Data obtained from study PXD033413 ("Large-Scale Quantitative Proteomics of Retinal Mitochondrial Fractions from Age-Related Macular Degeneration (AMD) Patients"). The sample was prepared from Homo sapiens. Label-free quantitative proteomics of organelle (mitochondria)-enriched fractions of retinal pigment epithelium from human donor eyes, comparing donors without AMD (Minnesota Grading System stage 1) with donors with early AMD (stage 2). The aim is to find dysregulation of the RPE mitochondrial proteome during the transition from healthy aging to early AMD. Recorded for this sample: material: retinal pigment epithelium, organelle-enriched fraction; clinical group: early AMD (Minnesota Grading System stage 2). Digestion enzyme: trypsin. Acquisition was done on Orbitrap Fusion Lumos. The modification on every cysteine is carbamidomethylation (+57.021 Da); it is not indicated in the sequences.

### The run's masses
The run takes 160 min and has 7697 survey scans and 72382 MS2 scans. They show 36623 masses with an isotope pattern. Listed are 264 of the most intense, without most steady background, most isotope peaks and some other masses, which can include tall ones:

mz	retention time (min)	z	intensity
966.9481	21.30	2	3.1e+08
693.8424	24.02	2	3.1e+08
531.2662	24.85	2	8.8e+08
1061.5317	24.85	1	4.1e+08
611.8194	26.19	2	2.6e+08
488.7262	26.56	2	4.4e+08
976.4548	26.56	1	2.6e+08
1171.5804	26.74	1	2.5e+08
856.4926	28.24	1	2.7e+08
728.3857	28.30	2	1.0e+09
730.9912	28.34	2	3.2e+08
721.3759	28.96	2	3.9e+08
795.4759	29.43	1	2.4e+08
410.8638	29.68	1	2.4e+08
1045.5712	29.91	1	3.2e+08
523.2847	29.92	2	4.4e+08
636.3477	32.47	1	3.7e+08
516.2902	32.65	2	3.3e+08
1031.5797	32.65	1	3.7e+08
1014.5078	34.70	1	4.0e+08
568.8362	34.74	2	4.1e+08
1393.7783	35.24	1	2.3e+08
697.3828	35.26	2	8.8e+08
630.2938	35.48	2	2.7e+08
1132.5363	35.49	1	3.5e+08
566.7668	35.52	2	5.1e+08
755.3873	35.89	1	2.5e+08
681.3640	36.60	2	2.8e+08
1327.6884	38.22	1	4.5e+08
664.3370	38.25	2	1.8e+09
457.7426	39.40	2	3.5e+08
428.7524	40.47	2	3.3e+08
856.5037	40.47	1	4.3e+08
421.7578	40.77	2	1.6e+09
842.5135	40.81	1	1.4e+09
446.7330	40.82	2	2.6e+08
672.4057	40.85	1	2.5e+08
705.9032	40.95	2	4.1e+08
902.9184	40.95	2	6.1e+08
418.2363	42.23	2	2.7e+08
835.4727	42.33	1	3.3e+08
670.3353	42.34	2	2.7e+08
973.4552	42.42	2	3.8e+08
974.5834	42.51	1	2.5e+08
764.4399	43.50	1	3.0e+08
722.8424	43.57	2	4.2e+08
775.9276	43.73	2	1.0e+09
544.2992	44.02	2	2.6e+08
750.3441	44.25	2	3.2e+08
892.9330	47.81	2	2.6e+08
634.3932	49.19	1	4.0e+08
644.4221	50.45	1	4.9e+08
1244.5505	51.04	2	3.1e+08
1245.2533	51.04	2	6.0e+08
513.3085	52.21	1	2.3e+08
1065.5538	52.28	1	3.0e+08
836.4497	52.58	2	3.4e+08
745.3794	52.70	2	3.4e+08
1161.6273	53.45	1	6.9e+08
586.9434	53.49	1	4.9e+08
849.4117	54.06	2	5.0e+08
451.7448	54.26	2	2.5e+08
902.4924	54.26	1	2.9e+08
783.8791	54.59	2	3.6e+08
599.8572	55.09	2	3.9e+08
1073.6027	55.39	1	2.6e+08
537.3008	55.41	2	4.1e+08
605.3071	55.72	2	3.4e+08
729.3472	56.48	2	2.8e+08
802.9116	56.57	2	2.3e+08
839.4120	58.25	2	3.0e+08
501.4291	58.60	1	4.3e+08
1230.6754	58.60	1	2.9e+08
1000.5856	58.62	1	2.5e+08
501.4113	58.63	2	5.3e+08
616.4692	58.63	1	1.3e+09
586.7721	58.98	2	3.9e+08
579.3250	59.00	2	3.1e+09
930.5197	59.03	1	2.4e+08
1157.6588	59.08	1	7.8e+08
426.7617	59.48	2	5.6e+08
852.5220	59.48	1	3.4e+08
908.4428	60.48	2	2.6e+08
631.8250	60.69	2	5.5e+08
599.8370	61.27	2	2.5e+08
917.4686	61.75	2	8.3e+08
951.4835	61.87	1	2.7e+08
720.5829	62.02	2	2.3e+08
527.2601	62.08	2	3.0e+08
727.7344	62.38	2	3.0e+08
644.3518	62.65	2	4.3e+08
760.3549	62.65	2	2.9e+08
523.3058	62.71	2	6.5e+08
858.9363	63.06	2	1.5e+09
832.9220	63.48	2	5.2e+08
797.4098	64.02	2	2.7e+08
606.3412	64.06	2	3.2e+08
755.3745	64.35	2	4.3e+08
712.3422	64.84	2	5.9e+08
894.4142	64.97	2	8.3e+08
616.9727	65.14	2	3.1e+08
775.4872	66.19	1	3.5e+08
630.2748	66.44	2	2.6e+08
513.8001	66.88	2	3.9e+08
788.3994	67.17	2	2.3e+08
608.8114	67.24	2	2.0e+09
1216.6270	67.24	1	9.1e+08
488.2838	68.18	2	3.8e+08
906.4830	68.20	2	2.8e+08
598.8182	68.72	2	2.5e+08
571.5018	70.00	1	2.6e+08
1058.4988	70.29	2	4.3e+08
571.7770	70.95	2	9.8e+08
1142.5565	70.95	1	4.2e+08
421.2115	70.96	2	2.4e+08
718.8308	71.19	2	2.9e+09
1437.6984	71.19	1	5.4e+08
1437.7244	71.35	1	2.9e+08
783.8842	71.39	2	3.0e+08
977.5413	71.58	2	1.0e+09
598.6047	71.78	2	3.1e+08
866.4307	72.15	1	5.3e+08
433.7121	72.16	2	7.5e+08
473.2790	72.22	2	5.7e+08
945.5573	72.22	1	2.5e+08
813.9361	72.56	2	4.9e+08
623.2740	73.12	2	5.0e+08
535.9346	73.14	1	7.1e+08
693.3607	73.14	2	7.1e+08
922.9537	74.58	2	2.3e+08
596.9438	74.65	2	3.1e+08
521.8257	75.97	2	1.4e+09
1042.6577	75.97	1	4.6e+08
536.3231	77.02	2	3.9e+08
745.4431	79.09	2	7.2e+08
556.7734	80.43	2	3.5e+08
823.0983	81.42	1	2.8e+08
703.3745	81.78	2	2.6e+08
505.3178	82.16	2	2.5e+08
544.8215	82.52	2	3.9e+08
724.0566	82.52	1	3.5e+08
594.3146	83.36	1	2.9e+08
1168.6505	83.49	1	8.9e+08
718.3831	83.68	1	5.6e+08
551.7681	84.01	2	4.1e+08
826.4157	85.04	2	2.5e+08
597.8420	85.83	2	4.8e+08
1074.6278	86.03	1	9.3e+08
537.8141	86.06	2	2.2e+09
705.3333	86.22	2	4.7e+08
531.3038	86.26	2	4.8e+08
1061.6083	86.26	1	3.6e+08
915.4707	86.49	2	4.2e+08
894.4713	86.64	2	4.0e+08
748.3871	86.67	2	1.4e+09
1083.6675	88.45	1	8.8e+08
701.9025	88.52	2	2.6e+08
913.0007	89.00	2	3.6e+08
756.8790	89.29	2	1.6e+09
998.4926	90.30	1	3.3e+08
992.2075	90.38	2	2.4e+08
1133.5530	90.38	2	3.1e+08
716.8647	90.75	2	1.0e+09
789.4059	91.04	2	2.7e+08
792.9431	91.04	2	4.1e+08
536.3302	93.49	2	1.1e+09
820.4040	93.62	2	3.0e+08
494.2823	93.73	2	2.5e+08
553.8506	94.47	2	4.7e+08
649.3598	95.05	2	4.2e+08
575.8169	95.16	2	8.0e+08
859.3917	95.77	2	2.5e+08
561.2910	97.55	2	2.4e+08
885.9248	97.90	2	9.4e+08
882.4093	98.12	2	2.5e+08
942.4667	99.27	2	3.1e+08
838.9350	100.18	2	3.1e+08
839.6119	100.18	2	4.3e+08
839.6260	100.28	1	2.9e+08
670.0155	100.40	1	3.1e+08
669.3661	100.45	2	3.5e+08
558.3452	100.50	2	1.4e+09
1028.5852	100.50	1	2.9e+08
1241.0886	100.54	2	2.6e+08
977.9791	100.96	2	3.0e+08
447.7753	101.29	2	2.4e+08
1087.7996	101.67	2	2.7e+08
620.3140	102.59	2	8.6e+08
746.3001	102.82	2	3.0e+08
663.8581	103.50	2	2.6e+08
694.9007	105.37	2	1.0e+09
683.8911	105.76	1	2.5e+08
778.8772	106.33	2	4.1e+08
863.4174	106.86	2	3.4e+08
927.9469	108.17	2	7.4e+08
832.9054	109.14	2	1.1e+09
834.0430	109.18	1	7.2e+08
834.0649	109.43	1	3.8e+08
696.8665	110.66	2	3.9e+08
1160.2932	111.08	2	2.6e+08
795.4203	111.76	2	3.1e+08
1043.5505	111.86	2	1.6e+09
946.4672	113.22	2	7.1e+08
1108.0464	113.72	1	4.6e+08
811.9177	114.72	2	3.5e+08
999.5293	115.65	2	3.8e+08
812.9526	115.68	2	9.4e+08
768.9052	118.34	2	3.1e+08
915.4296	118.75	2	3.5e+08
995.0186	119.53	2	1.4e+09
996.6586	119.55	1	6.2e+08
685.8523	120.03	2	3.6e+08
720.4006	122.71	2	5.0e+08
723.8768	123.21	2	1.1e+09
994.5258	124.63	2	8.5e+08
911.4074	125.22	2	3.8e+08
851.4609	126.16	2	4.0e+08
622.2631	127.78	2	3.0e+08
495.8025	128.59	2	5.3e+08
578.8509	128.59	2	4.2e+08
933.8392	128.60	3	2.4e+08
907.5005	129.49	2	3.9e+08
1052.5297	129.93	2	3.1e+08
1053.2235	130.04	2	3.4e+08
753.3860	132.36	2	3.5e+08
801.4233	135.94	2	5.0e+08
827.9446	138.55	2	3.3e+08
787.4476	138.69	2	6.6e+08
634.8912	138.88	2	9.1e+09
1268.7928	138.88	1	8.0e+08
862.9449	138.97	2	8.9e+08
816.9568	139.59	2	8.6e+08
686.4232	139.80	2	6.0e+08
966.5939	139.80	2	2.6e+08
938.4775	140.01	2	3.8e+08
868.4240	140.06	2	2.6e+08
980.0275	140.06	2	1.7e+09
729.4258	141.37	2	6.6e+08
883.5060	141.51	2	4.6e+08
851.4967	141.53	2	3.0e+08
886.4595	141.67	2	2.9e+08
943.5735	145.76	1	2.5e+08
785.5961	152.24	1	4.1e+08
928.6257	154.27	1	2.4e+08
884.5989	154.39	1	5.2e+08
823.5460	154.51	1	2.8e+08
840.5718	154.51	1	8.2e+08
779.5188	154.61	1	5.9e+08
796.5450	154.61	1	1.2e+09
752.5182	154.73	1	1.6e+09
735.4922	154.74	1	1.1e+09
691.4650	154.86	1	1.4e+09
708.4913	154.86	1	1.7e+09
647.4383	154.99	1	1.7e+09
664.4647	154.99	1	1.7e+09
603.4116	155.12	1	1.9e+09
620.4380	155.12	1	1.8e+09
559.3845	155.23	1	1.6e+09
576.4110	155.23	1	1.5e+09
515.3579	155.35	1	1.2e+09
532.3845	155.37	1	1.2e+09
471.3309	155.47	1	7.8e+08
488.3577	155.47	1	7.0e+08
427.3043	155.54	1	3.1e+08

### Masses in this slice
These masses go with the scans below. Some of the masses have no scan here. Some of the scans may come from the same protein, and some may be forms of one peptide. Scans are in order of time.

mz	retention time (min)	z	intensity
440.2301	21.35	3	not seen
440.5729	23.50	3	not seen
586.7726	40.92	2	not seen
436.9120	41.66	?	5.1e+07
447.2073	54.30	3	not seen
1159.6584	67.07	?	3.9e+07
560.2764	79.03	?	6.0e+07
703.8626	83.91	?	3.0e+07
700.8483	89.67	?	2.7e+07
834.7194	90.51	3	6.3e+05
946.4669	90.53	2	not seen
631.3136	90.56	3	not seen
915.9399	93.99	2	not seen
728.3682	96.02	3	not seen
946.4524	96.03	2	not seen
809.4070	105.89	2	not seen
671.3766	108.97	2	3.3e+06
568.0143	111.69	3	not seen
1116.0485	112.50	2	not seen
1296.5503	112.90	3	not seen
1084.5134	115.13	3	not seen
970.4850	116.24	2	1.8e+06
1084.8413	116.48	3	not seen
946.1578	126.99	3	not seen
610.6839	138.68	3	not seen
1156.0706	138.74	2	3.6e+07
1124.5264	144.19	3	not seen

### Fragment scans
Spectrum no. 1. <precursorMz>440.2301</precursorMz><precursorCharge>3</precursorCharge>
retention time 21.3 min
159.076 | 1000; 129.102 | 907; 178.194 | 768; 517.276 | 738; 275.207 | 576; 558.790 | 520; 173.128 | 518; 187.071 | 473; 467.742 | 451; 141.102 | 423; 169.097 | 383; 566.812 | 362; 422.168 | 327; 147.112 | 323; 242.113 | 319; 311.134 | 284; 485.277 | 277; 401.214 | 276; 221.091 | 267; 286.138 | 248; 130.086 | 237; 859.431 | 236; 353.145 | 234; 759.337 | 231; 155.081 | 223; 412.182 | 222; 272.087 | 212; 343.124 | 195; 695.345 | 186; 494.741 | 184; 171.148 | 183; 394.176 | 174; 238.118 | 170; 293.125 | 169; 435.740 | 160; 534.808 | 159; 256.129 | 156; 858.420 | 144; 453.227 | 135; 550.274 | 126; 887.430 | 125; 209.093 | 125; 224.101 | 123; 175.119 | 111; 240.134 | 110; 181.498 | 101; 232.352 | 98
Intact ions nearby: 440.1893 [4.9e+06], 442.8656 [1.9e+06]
Peak assignments: {"y1 +K": 147.112, "y2 +K": 275.207, "y8 2+": 467.742, "y9 2+ +V": 517.276, "y10 2+ +V": 566.812, "b2 +DA": 187.071, "b3 +V": 286.138, "y1-H2O": 129.102, "y1-NH3": 130.086, "y8-CH4SO 2+": 435.740, "y9-CH4SO 2+": 485.277, "y10-CH4SO 2+": 534.808, "a2": 159.076}
Assignment: DAVVGRPSM(+15.99)DKK (very likely, 90%)

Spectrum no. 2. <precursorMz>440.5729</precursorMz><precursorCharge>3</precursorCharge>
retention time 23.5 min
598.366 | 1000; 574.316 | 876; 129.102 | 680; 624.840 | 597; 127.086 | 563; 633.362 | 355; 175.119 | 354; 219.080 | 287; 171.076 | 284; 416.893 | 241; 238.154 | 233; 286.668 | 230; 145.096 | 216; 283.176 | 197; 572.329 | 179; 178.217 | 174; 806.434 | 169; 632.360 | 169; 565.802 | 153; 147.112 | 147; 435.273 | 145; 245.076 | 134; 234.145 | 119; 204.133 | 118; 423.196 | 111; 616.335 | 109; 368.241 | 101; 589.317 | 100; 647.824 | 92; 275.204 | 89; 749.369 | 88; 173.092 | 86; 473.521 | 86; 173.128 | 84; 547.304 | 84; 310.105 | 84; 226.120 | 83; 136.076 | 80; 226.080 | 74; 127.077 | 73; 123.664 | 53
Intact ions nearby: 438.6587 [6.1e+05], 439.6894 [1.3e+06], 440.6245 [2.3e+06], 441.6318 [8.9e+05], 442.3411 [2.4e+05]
Peak assignments: {"y1 +R": 175.119, "y3 +FL": 435.273, "y4 +H": 572.329, "y4 2+": 286.668, "y6 +PH": 806.434, "y9 2+ +GQR": 574.316, "y10 2+ +T": 624.840, "y10 3+": 416.893, "b2 +AT": 173.092, "y9-NH3 2+": 565.802, "a2": 145.096}
Assignment: ATGQRPHHFLR (near certain, 99%)

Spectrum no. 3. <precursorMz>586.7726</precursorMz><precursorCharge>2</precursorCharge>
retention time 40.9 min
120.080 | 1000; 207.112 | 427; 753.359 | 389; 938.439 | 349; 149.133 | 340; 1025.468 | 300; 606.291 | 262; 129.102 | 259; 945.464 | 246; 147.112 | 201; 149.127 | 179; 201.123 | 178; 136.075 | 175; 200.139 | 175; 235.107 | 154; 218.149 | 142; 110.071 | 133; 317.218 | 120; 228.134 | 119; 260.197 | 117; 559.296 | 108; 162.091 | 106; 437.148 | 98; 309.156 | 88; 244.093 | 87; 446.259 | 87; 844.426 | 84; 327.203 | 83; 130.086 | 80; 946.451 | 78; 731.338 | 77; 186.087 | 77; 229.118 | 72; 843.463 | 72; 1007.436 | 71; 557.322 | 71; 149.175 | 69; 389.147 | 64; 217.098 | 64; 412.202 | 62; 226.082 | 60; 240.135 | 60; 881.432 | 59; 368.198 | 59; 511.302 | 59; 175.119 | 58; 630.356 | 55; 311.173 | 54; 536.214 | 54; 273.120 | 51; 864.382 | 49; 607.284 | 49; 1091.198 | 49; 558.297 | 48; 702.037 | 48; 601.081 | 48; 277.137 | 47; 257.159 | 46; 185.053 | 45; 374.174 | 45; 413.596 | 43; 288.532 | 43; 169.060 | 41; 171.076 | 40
Peak assignments: {"y1 +K": 147.112, "y2 +A": 218.149, "y3 +V": 317.218, "y4 +E": 446.259, "y5 +C": 606.291, "y6 +F": 753.359, "y8 +GQ": 938.439, "y9 +S": 1025.468, "b2 +FS": 235.107, "y1-H2O": 129.102, "y1-NH3": 130.086, "y2-H2O": 200.139, "y2-NH3": 201.123, "y7-NH3": 864.382, "b2-H2O": 217.098, "a2": 207.112, "GQ internal": 186.087, "EV internal": 229.118, "SGQ internal": 273.120, "CEV internal": 389.147, "FCE internal": 437.148, "FCEV internal": 536.214, "immonium F": 120.080}
Assignment: FSGQFCEVAK (near certain, 99%)

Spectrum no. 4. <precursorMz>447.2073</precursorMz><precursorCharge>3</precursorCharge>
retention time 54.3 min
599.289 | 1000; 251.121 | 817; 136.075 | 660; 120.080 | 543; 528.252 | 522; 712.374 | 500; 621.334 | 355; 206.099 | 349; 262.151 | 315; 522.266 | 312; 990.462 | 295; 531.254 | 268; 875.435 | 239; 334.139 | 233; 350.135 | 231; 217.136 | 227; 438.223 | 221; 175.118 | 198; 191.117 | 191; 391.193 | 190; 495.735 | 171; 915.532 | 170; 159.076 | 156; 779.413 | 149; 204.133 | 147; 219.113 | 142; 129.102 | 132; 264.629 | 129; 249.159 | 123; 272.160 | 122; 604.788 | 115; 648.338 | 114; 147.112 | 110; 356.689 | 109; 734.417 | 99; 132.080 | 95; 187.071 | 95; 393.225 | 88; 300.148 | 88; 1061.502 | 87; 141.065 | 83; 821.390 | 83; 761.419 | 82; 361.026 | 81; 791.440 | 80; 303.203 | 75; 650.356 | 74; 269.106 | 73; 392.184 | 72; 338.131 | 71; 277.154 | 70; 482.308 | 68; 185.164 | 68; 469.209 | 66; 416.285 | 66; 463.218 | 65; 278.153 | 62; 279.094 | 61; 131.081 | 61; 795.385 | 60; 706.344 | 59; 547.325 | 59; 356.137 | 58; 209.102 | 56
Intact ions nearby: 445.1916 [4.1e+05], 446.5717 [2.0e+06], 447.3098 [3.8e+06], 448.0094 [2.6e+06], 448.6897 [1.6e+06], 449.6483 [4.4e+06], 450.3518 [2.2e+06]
Peak assignments: {"y1 +R": 175.118, "y2 +S": 262.151, "y3 +E": 391.193, "y4 +H": 528.252, "y4 2+": 264.629, "y5 +A": 599.289, "y5 2+": 300.148, "y6 +L": 712.374, "y6 2+": 356.689, "y7 +Y": 875.435, "y7 2+": 438.223, "y8 +D": 990.462, "y8 2+": 495.735, "y9 +A": 1061.502, "y9 2+": 531.254, "y10 2+ +F": 604.788, "a2": 251.121, "AD internal": 187.071, "FA-CO internal": 191.117, "AH internal": 209.102, "FA internal": 219.113, "YL-CO internal": 249.159, "YL internal": 277.154, "FAD internal": 334.139, "ADY internal": 350.135, "DYL internal": 392.184, "ADYL internal": 463.218, "immonium F": 120.080, "immonium Y": 136.075}
Assignment: MFADYLAHESR (near certain, 99%)
Apparently also in the isolation window: ASMHPVTAMLVGK (3+), giving y1 147.112, b2 159.076, y2 204.133, y3 303.203, y4 416.285, y5 547.325, b8 795.385, y9 915.532

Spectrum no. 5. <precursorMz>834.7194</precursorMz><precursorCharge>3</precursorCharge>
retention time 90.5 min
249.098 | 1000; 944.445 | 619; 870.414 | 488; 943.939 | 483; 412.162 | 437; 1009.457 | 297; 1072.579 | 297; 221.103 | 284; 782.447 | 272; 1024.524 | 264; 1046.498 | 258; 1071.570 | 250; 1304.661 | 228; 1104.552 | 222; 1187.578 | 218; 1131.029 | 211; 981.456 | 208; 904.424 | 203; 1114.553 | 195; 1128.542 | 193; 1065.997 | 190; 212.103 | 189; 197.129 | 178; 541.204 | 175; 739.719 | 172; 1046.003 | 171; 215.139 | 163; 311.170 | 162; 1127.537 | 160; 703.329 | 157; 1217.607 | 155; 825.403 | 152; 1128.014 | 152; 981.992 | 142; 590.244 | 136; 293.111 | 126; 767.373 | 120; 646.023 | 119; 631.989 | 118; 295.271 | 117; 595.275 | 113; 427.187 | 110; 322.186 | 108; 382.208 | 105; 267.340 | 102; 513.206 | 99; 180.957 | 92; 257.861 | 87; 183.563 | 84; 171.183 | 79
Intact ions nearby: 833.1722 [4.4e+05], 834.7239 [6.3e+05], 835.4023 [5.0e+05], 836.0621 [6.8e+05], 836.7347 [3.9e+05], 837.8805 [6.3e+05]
Peak assignments: {"y3 2+ +FVK": 197.129, "y6 +MQD": 767.373, "y7 +H": 904.424, "y9 +SL": 1104.552, "y11 +SL": 1304.661, "y19 2+": 1046.003, "y20 2+ +Y": 1127.537, "b2 +(-17.03)-QH": 249.098, "b3 +Y": 412.162, "b4 +E": 541.204, "a2": 221.103, "a4": 513.206, "y19 2+ isotope": 1046.498}
Assignment: (-17.03)-QHYESGAASFHSLSLHMQDFVK (very likely, 90%)

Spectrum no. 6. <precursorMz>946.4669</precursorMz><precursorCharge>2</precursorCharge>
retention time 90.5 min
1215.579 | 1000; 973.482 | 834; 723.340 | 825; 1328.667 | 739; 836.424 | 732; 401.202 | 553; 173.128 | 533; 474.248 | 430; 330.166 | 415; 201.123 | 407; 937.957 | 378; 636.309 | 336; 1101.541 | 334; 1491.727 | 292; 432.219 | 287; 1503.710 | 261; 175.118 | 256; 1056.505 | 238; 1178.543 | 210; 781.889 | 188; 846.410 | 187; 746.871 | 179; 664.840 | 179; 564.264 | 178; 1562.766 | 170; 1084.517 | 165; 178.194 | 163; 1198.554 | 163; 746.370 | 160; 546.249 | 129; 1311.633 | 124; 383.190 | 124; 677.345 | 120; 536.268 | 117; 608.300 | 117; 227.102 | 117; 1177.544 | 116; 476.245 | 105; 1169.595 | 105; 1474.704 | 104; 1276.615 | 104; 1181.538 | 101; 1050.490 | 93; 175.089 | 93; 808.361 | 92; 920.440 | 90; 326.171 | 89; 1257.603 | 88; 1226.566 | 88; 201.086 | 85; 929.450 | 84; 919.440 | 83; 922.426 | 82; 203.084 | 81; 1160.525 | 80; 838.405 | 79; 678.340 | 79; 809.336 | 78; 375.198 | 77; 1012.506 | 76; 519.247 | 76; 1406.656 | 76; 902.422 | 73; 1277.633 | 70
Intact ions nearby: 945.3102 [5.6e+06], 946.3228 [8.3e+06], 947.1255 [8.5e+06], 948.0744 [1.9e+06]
Peak assignments: {"y1 +R": 175.118, "y3 +AE": 375.198, "y4 +G": 432.219, "y6 +GF": 636.309, "y7 +S": 723.340, "y8 +L": 836.424, "y9 +H": 973.482, "y10 +Q": 1101.541, "y11 +N": 1215.579, "y11 2+": 608.300, "y12 +L": 1328.667, "y12 2+": 664.840, "y13 +Y": 1491.727, "y13 2+": 746.370, "y14 +A": 1562.766, "y14 2+": 781.889, "y15 2+ +E": 846.410, "b2 +SL": 201.123, "b3 +E": 330.166, "b4 +A": 401.202, "b5 +Y": 564.264, "b6 +L": 677.345, "b8 +NQ": 919.440, "b9 +H": 1056.505, "b10 +L": 1169.595, "y10-NH3": 1084.517, "y11-NH3": 1198.554, "y12-NH3": 1311.633, "y13-NH3": 1474.704, "b4-H2O": 383.190, "b5-H2O": 546.249, "b8-NH3": 902.422, "a2": 173.128, "a5": 536.268, "prec-NH3 2+": 937.957, "EA internal": 201.086, "y13 2+ isotope": 746.871, "b8 isotope": 920.440}
Assignment: SLEAYLNQHLSGFGAER (near certain, 99%)

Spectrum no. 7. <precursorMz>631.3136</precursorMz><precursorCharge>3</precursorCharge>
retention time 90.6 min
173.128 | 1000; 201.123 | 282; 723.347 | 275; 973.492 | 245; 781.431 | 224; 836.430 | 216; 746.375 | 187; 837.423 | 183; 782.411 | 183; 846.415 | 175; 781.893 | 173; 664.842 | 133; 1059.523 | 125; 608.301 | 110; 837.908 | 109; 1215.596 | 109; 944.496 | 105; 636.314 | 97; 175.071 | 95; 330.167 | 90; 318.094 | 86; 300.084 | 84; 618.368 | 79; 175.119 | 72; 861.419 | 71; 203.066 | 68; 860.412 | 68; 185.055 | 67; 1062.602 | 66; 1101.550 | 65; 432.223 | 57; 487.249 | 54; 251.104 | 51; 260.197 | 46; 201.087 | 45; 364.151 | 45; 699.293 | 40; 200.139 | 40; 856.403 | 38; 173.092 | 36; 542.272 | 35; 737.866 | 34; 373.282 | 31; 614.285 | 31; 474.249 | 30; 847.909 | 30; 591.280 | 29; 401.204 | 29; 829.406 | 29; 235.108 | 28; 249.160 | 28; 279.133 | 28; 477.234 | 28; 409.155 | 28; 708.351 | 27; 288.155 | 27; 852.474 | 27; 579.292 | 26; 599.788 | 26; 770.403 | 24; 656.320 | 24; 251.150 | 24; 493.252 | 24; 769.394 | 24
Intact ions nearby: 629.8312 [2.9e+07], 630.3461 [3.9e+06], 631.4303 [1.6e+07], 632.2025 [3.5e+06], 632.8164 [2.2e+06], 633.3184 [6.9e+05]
Same neutral mass as scan 6, at another charge and at about the same time. Recurring here: that scan's y9, y10, y11, y11 2+, y12 2+, y13 2+, y14 2+ and y15 2+.
Peak assignments: {"y1 +R": 175.119, "y4 +GAE": 432.223, "y5 +F": 579.292, "y6 +G": 636.314, "y7 +S": 723.347, "y8 +L": 836.430, "y9 +H": 973.492, "y9 2+": 487.249, "y10 +Q": 1101.550, "y11 +N": 1215.596, "y11 2+": 608.301, "y12 2+ +L": 664.842, "y13 2+ +Y": 746.375, "y14 2+ +A": 781.893, "y15 2+ +E": 846.415, "b2 +SL": 201.123, "b3 +E": 330.167, "b4 +A": 401.204, "y10-H2O 2+": 542.272, "y11-NH3 2+": 599.788, "y13-NH3 2+": 737.866, "y15-NH3 2+": 837.908, "a2": 173.128, "EA-CO internal": 173.092, "EA internal": 201.087, "AY internal": 235.108, "HL internal": 251.150, "EAY internal": 364.151, "LEAY internal": 477.234, "LNQH internal": 493.252}
Assignment: SLEAYLNQHLSGFGAER (near certain, 99%)
Apparently also in the isolation window: DSDYYNMLLK (2+), giving b2 203.066, y2 260.197, b3 318.094, y3 373.282, y5 618.368, y6 781.431, y7 944.496, y8 1059.523

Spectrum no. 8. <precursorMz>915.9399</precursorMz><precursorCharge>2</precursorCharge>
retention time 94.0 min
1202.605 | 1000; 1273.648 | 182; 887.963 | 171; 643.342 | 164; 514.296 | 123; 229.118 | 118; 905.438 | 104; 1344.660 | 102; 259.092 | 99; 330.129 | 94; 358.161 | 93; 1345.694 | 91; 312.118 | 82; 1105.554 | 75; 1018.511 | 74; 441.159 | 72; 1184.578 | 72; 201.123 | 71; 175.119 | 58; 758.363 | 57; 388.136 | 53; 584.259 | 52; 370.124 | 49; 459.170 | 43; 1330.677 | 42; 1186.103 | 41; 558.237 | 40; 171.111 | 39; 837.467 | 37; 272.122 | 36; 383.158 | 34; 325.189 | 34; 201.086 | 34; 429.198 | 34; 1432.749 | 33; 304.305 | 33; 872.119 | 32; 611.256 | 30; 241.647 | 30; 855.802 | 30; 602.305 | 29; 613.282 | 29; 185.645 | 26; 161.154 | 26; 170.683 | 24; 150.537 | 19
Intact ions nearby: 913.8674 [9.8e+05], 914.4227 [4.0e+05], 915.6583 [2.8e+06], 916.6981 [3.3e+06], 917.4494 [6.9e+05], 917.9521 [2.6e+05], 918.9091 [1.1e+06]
Peak assignments: {"y1 +R": 175.119, "y4 +PLE": 514.296, "y5 +E": 643.342, "y6 +D": 758.363, "y7 +F": 905.438, "y8 +I": 1018.511, "y9 +S": 1105.554, "y10 +P": 1202.605, "y11 +A": 1273.648, "y12 +A": 1344.660, "b2 +VE": 229.118, "b3 +E": 358.161, "b5 +EA": 558.237, "y10-H2O": 1184.578, "b6-H2O": 611.256, "a2": 201.123, "EA internal": 201.086, "EE internal": 259.092, "EAA internal": 272.122, "EEA-H2O internal": 312.118, "EEA internal": 330.129, "EEE-H2O internal": 370.124, "EEE internal": 388.136, "EEEA internal": 459.170}
Assignment: VEEEAAPSIFDEPLER (near certain, 99%)

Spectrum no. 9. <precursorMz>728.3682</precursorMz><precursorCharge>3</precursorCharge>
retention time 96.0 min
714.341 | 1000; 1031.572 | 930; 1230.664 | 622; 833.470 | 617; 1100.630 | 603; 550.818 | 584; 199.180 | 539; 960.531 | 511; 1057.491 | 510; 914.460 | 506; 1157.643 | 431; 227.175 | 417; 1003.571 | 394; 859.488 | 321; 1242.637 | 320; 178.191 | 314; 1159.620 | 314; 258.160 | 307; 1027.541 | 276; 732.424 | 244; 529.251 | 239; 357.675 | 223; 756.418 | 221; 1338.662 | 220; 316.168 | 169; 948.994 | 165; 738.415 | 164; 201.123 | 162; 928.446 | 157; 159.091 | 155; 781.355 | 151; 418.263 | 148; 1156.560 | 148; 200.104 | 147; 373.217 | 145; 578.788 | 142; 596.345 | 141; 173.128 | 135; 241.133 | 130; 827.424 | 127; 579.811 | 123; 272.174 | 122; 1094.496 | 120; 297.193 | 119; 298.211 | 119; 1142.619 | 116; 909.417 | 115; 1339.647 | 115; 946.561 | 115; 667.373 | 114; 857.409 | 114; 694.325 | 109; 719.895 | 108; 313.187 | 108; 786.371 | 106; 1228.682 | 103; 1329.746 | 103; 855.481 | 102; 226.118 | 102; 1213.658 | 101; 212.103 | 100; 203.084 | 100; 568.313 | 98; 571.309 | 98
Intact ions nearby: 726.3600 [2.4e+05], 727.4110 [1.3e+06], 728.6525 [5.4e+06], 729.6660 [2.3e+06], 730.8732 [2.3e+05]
Peak assignments: {"y2 +PR": 272.174, "y3 +T": 373.217, "y6 +PED": 714.341, "y6 2+": 357.675, "y7 +I": 827.424, "y8 +S": 914.460, "y9 +L": 1027.541, "b8": 786.371, "b9 +A": 857.409, "b10 +A": 928.446, "b11 +E": 1057.491, "b11 2+": 529.251, "b12 +V": 1156.560, "b12 2+": 578.788, "b14-H2O": 1338.662, "b14-NH3": 1339.647}
Assignment: SRGGLGEEAAEVLSIPEDTPR (near certain, 99%)
Apparently also in the isolation window: LSGTVGVAAVTAGPGLTNTVTAVK (3+), giving b2 201.123, y4 418.263, y7 732.424, y8 833.470, y9 946.561, y10 1003.571, y11 1100.630, y13 1228.682

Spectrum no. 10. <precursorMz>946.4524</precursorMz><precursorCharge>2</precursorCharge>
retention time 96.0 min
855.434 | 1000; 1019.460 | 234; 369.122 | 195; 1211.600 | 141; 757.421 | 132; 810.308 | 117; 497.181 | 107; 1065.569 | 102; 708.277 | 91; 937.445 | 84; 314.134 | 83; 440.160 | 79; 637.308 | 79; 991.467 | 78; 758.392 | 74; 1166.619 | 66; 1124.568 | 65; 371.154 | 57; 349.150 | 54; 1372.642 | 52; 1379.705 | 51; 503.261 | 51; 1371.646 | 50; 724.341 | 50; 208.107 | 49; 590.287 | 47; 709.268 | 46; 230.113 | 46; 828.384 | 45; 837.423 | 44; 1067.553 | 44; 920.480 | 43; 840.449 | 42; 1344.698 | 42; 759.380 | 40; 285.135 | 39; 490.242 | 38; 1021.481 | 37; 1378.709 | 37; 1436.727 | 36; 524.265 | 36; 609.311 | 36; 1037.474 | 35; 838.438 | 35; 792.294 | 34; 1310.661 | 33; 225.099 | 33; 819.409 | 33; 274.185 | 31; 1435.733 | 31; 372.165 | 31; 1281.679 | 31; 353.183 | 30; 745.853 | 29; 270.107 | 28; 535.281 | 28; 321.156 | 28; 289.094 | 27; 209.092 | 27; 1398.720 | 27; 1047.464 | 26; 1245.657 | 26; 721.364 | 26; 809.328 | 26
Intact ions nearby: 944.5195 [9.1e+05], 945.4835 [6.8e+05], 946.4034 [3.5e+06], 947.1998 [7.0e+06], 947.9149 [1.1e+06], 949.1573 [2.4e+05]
Peak assignments: {"y4": 503.261, "y5 +S": 590.287, "y7 +PA": 758.392, "y8 +P": 855.434, "y10 +PI": 1065.569, "y11 +T": 1166.619, "y13 +PD": 1378.709, "y14 +G": 1435.733, "b10": 1037.474, "y8-H2O": 837.423, "b2-H2O": 208.107, "b2-NH3": 209.092, "b3-NH3": 369.122, "b4-NH3": 440.160, "b5-NH3": 497.181, "b7-H2O": 708.277, "b7-NH3": 709.268, "b8-H2O": 809.328, "b8-NH3": 810.308, "b10-H2O": 1019.460, "b14-H2O": 1371.646, "b14-NH3": 1372.642, "b16-H2O 2+": 828.384, "prec-H2O 2+": 937.445, "SH internal": 225.099, "GPD internal": 270.107, "HF internal": 285.135, "CAG internal": 289.094, "PDT internal": 314.134, "PPAS internal": 353.183, "GPDT internal": 371.154, "SHF internal": 372.165, "PPASH internal": 490.242, "PPASHF internal": 637.308, "y13 isotope": 1379.705, "y14 isotope": 1436.727}
Assignment: QPCAGPDTPIPPASHFSL (very likely, 90%)

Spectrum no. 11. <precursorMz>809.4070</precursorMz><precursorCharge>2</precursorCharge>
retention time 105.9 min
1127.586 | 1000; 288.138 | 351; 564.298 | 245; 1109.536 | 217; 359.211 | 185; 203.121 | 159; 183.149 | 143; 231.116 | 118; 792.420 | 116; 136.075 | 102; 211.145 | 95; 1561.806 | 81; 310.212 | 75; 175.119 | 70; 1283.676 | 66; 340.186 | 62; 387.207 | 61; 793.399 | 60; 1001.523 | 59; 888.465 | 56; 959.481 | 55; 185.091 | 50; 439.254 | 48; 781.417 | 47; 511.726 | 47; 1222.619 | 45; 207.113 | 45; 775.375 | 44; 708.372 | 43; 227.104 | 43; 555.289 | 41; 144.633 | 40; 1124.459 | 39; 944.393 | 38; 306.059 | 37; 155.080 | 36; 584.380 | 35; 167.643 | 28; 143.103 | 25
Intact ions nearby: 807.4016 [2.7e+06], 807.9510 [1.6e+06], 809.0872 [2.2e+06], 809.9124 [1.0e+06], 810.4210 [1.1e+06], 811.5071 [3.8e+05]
Peak assignments: {"y1 +R": 175.119, "y7": 959.481, "b11": 1283.676}
Assignment: VGSVCRHVLQFCR (likely, 70%)

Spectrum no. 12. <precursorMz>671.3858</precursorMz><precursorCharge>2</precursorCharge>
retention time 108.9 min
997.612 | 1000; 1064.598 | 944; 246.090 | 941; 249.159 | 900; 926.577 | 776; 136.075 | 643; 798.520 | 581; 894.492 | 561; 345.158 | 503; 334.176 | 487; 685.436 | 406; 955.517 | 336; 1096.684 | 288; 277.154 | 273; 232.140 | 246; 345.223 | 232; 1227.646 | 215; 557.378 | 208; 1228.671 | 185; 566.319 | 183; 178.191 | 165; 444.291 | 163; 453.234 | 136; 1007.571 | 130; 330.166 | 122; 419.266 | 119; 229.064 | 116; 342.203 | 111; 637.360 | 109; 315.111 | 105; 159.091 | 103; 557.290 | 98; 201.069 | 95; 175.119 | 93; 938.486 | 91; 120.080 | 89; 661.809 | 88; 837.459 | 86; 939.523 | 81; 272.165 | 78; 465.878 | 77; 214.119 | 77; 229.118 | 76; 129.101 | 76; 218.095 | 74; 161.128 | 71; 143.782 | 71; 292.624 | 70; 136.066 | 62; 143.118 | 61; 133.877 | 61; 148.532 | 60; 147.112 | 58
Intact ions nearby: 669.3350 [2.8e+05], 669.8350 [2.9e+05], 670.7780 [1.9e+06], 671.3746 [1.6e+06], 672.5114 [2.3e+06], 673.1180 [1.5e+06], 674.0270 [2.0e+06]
Peak assignments: {"y1 +R": 175.119, "y2 +G": 232.140, "y3 +L": 345.223, "y4 +V": 444.291, "y5 +L": 557.378, "y6 +Q": 685.436, "y7 +L": 798.520, "y8 +Q": 926.577, "y9 +A": 997.612, "y10 +V": 1096.684, "b2 +MN": 246.090, "b3 +V": 345.158, "b2-NH3": 229.064, "a2": 218.095, "NV internal": 214.119}
Assignment: MNVAQLQLVLGR (near certain, 99%)

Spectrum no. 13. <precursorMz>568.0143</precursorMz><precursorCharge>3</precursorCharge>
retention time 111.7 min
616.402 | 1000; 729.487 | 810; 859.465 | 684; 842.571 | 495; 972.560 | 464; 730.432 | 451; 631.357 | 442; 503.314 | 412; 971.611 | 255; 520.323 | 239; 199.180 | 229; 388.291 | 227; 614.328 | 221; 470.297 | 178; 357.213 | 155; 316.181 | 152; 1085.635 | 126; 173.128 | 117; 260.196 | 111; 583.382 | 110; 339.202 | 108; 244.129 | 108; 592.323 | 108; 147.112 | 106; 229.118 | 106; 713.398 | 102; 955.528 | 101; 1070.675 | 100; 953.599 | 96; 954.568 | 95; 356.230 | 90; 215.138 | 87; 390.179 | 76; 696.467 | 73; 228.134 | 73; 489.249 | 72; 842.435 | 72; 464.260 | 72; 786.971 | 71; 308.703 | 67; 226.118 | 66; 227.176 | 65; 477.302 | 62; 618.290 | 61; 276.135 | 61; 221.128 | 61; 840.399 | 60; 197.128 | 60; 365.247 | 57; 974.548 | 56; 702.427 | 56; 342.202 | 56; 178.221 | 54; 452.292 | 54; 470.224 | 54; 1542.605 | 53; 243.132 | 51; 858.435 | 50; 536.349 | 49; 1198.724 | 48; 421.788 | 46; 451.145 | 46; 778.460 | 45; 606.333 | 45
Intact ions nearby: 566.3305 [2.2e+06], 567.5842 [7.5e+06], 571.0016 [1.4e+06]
Peak assignments: {"y1 +K": 147.112, "y2 +L": 260.196, "y3 +K": 388.291, "y4 +D": 503.314, "y5 +L": 616.402, "y5 2+": 308.703, "y6 +L": 729.487, "y6 2+": 365.247, "y7 +L": 842.571, "y7 2+": 421.788, "y8 +E": 971.611, "y9 +V": 1070.675, "y13 2+": 786.971, "b3 +KLN": 356.230, "b5 +FQ": 631.357, "b5 2+": 316.181, "b6 +V": 730.432, "b7 +E": 859.465, "b8 +L": 972.560, "b9 +L": 1085.635, "b10 +L": 1198.724, "y8-H2O": 953.599, "y8-H2O 2+": 477.302, "y13-NH3 2+": 778.460, "b3-NH3": 339.202, "b5-NH3": 614.328, "b6-NH3": 713.398, "b7-NH3": 842.435, "b8-NH3": 955.528, "a6": 702.427, "LL-CO internal": 199.180, "EL-CO internal": 215.138, "LL internal": 227.176, "LN internal": 228.134, "VE internal": 229.118, "EL internal": 243.132, "DK internal": 244.129, "FQ internal": 276.135, "VEL internal": 342.202, "LDK internal": 357.213, "NFQ internal": 390.179, "LLDK internal": 470.297, "NFQV internal": 489.249}
Assignment: KLNFQVELLLDKLK with an M+1 precursor (very likely, 90%)

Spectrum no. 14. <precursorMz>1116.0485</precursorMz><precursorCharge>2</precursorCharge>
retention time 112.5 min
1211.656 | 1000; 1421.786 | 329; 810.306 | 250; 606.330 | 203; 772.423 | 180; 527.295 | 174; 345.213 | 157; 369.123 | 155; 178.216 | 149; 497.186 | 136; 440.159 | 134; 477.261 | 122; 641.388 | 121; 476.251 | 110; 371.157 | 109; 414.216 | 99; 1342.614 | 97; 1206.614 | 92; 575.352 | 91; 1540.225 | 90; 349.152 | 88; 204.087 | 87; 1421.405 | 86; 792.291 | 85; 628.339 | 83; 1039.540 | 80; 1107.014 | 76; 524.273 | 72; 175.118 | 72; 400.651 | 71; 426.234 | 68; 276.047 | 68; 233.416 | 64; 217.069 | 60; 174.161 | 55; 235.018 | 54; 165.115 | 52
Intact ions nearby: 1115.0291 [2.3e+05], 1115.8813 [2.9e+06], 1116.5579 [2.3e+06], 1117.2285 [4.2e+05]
Peak assignments: {"y1 +R": 175.118, "y5": 575.352, "y11": 1211.656, "y11 2+": 606.330, "y13 +PI": 1421.786, "b3 +(-17.03)-QPC": 369.123, "b4 +A": 440.159, "b5 +G": 497.186, "b8 +PDT": 810.306, "b8-H2O": 792.291, "GPDT internal": 371.157, "PDTPI internal": 524.273}
Assignment: (-17.03)-QPCAGPDTPIPPASHFSLSLR (very likely, 90%)

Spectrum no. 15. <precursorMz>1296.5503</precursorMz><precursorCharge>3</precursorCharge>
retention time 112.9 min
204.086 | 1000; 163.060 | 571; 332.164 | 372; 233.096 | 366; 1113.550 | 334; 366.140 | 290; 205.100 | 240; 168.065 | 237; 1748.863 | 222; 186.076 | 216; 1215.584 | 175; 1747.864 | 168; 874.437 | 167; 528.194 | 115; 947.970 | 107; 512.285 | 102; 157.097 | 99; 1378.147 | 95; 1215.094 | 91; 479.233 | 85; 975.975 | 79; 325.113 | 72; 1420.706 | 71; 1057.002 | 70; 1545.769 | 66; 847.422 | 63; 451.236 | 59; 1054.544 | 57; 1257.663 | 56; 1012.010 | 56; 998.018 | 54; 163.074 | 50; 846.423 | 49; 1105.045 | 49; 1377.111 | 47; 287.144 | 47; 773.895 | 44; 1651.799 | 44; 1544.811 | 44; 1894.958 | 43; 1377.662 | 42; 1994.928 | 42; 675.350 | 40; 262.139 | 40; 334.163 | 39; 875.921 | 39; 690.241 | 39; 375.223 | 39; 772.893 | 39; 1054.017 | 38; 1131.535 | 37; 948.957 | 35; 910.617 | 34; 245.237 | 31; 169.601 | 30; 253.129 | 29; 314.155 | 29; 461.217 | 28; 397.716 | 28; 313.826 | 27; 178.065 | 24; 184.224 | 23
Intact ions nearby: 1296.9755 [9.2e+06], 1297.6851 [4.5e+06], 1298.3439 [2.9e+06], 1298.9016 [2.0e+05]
Peak assignments: {"y2 +DK": 262.139, "y3 +I": 375.223, "y4 +H": 512.285, "y9": 1054.544, "y13 2+": 772.893, "y14 2+ +F": 846.423, "b2 +TM": 233.096, "b3 +V": 332.164, "b4 +F": 479.233, "b6 +PV": 675.350, "b3-H2O": 314.155, "b4-H2O": 461.217, "a2": 205.100, "a4": 451.236, "oxonium HexNAc-2H2O": 168.065, "oxonium HexNAc-H2O": 186.076, "oxonium HexNAc": 204.086, "oxonium HexHexNAc": 366.140, "oxonium Hex2HexNAc": 528.194, "Y0 2+": 1012.010, "Y1 2+": 1113.550, "Y2 2+": 1215.094}
Assignment: TMVFPVMYLN(+1864.63)ESVHIDK (very likely, 90%)

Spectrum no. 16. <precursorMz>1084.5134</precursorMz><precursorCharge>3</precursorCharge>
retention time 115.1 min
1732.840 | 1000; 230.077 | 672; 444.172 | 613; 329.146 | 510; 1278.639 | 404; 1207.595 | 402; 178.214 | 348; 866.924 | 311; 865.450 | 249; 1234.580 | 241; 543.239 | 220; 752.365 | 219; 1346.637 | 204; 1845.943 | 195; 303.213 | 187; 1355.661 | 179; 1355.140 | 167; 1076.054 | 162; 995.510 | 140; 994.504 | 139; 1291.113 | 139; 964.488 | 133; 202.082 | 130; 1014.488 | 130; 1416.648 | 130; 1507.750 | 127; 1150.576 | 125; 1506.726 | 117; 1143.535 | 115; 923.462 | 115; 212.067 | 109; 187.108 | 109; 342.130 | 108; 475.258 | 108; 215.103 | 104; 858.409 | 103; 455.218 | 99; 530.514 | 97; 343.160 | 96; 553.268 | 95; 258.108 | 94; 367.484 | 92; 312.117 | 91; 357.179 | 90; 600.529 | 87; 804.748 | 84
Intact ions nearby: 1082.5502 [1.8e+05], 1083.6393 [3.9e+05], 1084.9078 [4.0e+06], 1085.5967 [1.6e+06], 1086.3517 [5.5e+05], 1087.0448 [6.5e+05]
Peak assignments: {"y2 +RK": 303.213, "y4 +GD": 475.258, "y6 +YN": 752.365, "y7 +I": 865.450, "y8 +E": 994.504, "y10 +GV": 1150.576, "y11 +G": 1207.595, "y12 +A": 1278.639, "y14 +DI": 1506.726, "y16 +PE": 1732.840, "y16 2+": 866.924, "y17 +L": 1845.943, "y17 2+": 923.462, "y22 2+": 1234.580, "y23 2+ +I": 1291.113, "y24 2+ +Q": 1355.140, "b2 +ND": 230.077, "b3 +V": 329.146, "b4 +D": 444.172, "b5 +V": 543.239, "y16-NH3 2+": 858.409, "y24-NH3 2+": 1346.637, "b2-H2O": 212.067, "b3-NH3": 312.117, "a2": 202.082, "DV-CO internal": 187.108, "DV internal": 215.103, "QE internal": 258.108, "PED internal": 342.130, "DVQ internal": 343.160, "y8 isotope": 995.510}
Assignment: NDVDVQIDQESYLPEDIAGGVEIYNGDRK (near certain, 99%)

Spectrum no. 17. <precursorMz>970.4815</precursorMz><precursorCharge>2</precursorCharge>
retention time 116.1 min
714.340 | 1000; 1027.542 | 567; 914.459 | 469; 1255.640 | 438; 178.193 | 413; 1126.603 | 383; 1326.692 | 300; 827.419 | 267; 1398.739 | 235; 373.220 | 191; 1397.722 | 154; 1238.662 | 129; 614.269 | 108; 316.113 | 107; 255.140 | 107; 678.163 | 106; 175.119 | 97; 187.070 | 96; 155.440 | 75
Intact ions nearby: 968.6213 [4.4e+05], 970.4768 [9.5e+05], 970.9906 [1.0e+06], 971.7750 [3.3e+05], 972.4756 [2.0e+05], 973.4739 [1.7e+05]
Against scan 9, the neutral mass is about 243.13 Da lighter. Shared peaks include scan 9's y3, y6, y7, y8 and y9. Shifted by that mass: that scan's b9 to 614.269 (b7 here).
Peak assignments: {"y1 +R": 175.119, "y3 +TP": 373.220, "y6 +PED": 714.340, "y7 +I": 827.419, "y8 +S": 914.459, "y9 +L": 1027.542, "y10 +V": 1126.603, "y11 +E": 1255.640, "y12 +A": 1326.692, "y13 +A": 1397.722, "b7": 614.269, "y2-NH3": 255.140, "GE internal": 187.070, "GEE internal": 316.113}
Assignment: GGLGEEAAEVLSIPEDTPR (near certain, 99%)

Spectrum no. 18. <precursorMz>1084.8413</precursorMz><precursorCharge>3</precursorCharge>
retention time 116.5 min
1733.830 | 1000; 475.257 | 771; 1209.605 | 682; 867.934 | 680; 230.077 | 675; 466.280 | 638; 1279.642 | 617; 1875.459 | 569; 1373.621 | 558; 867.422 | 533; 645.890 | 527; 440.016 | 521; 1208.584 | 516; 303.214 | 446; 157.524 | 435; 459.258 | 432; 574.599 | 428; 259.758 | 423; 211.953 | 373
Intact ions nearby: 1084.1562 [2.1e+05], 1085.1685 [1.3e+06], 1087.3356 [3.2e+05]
Against scan 16, this peptide measures about 0.98 Da heavier. Shared peaks include that scan's b2, y2 and y4. Moved by the same mass, divided by the ion's charge: scan 16's y11 to 1208.584, y12 to 1279.642, y16 to 1733.830, y16 2+ to 867.422.
Peak assignments: {"y2 +RK": 303.214, "y4 +GD": 475.257, "y11": 1208.584, "y12 +A": 1279.642, "y16": 1733.830, "y16 2+": 867.422, "b2 +ND": 230.077}
Assignment: NDVDVQIDQESYLPEDIAGGVEIYN(+0.98)GDRK (toss-up, 55%)

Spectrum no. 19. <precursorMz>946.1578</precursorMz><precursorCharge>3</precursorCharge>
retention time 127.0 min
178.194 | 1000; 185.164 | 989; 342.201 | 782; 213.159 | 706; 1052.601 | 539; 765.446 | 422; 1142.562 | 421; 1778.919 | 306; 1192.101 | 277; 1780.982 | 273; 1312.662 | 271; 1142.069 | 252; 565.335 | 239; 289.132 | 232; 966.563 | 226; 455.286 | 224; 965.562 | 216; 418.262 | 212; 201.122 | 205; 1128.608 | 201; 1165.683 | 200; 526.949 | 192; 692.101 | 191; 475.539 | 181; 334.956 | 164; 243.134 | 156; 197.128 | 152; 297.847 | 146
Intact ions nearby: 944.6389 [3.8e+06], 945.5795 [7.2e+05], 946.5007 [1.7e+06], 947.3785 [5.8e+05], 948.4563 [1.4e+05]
Peak assignments: {"y4": 418.262, "y5 +F": 565.335, "y7 +SI": 765.446, "y9 +SI": 965.562, "y10 +S": 1052.601, "y11 +I": 1165.683, "y17": 1778.919, "y21 2+": 1142.069, "y24 2+ +EIV": 1312.662, "b2 +VI": 213.159, "b3 +E": 342.201, "b4 +I": 455.286, "y4-NH3 2+": 201.122, "a2": 185.164, "IE internal": 243.134, "CK internal": 289.132, "y9 isotope": 966.563, "y21 2+ isotope": 1142.562}
Assignment: VIEIVTDCKPNGETDISSISIFTGIK (very likely, 90%)

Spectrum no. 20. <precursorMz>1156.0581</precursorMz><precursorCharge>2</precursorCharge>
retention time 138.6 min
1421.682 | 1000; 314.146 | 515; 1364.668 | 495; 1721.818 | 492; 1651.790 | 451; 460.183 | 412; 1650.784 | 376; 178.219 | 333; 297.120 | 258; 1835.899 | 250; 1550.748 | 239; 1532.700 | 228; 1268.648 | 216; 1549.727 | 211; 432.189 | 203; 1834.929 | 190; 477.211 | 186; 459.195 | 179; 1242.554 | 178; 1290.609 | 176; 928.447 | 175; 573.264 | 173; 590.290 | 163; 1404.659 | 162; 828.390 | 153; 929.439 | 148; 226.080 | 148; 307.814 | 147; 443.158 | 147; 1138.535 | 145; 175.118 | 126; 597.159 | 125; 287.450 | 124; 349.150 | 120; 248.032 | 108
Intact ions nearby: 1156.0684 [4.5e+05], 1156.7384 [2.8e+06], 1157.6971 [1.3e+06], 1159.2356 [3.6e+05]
Peak assignments: {"y1 +R": 175.118, "y7": 928.447, "y11": 1364.668, "y12 +G": 1421.682, "y13 +Q": 1549.727, "y14 +T": 1650.784, "y15 +A": 1721.818, "y16 +I": 1834.929, "b3 +QNA": 314.146, "b4 +Y": 477.211, "b5 +I": 590.290, "y12-NH3": 1404.659, "y13-NH3": 1532.700, "b2-NH3": 226.080, "b3-NH3": 297.120, "b4-H2O": 459.195, "b4-NH3": 460.183, "b5-NH3": 573.264, "b9-H2O": 929.439, "NAY internal": 349.150, "y14 isotope": 1651.790}
Assignment: QNAYIATQGPLPETFGDFWR (very likely, 90%)

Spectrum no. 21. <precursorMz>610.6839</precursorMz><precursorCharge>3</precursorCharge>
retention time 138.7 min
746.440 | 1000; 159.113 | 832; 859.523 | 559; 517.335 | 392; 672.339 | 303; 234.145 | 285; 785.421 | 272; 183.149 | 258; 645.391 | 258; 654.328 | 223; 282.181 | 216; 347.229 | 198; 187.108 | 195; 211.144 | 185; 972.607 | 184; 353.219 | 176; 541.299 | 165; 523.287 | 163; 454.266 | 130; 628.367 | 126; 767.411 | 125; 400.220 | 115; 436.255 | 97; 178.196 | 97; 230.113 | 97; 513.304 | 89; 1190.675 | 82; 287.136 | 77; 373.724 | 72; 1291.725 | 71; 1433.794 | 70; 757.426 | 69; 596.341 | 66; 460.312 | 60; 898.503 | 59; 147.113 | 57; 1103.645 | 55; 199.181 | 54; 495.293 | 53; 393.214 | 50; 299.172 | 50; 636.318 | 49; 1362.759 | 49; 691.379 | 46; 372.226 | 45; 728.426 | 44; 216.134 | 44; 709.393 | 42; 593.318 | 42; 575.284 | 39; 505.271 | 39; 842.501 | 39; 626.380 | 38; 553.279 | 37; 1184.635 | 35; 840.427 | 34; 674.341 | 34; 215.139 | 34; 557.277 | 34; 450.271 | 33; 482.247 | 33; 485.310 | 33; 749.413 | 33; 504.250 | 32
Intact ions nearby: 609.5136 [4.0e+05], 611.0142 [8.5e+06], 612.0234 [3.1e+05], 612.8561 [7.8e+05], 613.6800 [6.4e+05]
Peak assignments: {"y1 +K": 147.113, "y2 +S": 234.145, "y3 +I": 347.229, "y4 +L": 460.312, "y5 +G": 517.335, "y6 +Q": 645.391, "y7 +T": 746.440, "y7 2+": 373.724, "y8 +I": 859.523, "y9 +L": 972.607, "y10 +M": 1103.645, "y11 +S": 1190.675, "y12 +T": 1291.725, "y13 +A": 1362.759, "y14 +A": 1433.794, "b2 +SV": 187.108, "y2-H2O": 216.134, "y6-NH3": 628.367, "y7-H2O": 728.426, "y8-NH3": 842.501, "b5-H2O": 450.271, "b8-H2O": 709.393, "b9-H2O": 840.427, "a2": 159.113, "PL-CO internal": 183.149, "PL internal": 211.144, "IT internal": 215.139, "TQ internal": 230.113, "PLA internal": 282.181, "TQG internal": 287.136, "QGL internal": 299.172, "PLAA internal": 353.219, "ITQG internal": 400.220, "PLAAT internal": 454.266, "PLAATS internal": 541.299}
Assignment: SVPLAATSMLITQGLISK (near certain, 99%)

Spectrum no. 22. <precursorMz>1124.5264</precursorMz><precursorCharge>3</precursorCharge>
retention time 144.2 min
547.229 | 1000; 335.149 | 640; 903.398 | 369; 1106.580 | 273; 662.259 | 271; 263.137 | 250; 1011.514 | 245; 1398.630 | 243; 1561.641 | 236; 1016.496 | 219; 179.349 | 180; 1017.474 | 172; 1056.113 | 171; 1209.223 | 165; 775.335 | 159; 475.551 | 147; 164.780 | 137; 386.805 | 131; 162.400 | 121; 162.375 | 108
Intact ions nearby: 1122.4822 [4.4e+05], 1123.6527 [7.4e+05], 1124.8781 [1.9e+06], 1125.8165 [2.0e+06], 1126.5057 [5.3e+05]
Peak assignments: {"y2 +CR": 335.149, "y4 +PD": 547.229, "y5 +D": 662.259, "y6 +L": 775.335, "y7 +Q": 903.398, "y8 +L": 1016.496}
Assignment: ELGFSSNLLCSSCDLLGQFNLLQLDPDCR (toss-up, 60%)

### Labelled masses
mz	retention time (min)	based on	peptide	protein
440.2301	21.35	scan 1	DAVVGRPSM(+15.99)DKK	ATL3
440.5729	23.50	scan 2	ATGQRPHHFLR	WARS1
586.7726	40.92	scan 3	FSGQFCEVAK	CRB2
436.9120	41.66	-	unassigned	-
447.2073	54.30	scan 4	MFADYLAHESR	COPE
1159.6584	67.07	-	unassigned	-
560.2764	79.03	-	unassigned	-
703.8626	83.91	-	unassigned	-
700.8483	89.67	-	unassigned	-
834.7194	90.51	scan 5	(-17.03)-QHYESGAASFHSLSLHMQDFVK	PCYOX1L
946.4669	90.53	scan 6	SLEAYLNQHLSGFGAER	ACAD11
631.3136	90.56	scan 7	SLEAYLNQHLSGFGAER	ACAD11
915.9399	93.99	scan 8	VEEEAAPSIFDEPLER	LMOD1
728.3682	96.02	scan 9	SRGGLGEEAAEVLSIPEDTPR	PTPRS
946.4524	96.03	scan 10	QPCAGPDTPIPPASHFSL	INPP5K
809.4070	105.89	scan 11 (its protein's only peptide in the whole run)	VGSVCRHVLQFCR (uncertain)	AJM1, if the peptide is right (rests on one peptide)
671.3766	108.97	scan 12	MNVAQLQLVLGR	GPSM1
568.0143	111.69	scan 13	KLNFQVELLLDKLK with an M+1 precursor	ITGAV
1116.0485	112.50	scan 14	(-17.03)-QPCAGPDTPIPPASHFSLSLR	INPP5K
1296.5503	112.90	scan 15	TMVFPVMYLN(+1864.63)ESVHIDK	SCARB2
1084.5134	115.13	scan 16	NDVDVQIDQESYLPEDIAGGVEIYNGDRK	ATP6V1E1
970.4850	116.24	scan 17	GGLGEEAAEVLSIPEDTPR	PTPRS
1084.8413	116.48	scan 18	NDVDVQIDQESYLPEDIAGGVEIYN(+0.98)GDRK (uncertain)	ATP6V1E1, if the peptide is right
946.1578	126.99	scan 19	VIEIVTDCKPNGETDISSISIFTGIK	CTNNAL1
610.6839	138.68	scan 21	SVPLAATSMLITQGLISK	OCIAD1
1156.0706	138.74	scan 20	QNAYIATQGPLPETFGDFWR	PTPRS
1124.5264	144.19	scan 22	ELGFSSNLLCSSCDLLGQFNLLQLDPDCR (uncertain)	SELENOF, if the peptide is right

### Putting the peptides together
- Scans 9, 17 and 20: 3 peptides of Receptor-type tyrosine-protein phosphatase S (PTPRS, Q13332). These scans cover residues 909-929 and 1458-1477 of its 1948 residues.
- Scans 10 and 14: 2 peptides of Inositol polyphosphate 5-phosphatase K (INPP5K, Q9BT40). These scans cover residues 278-298 of its 448 residues.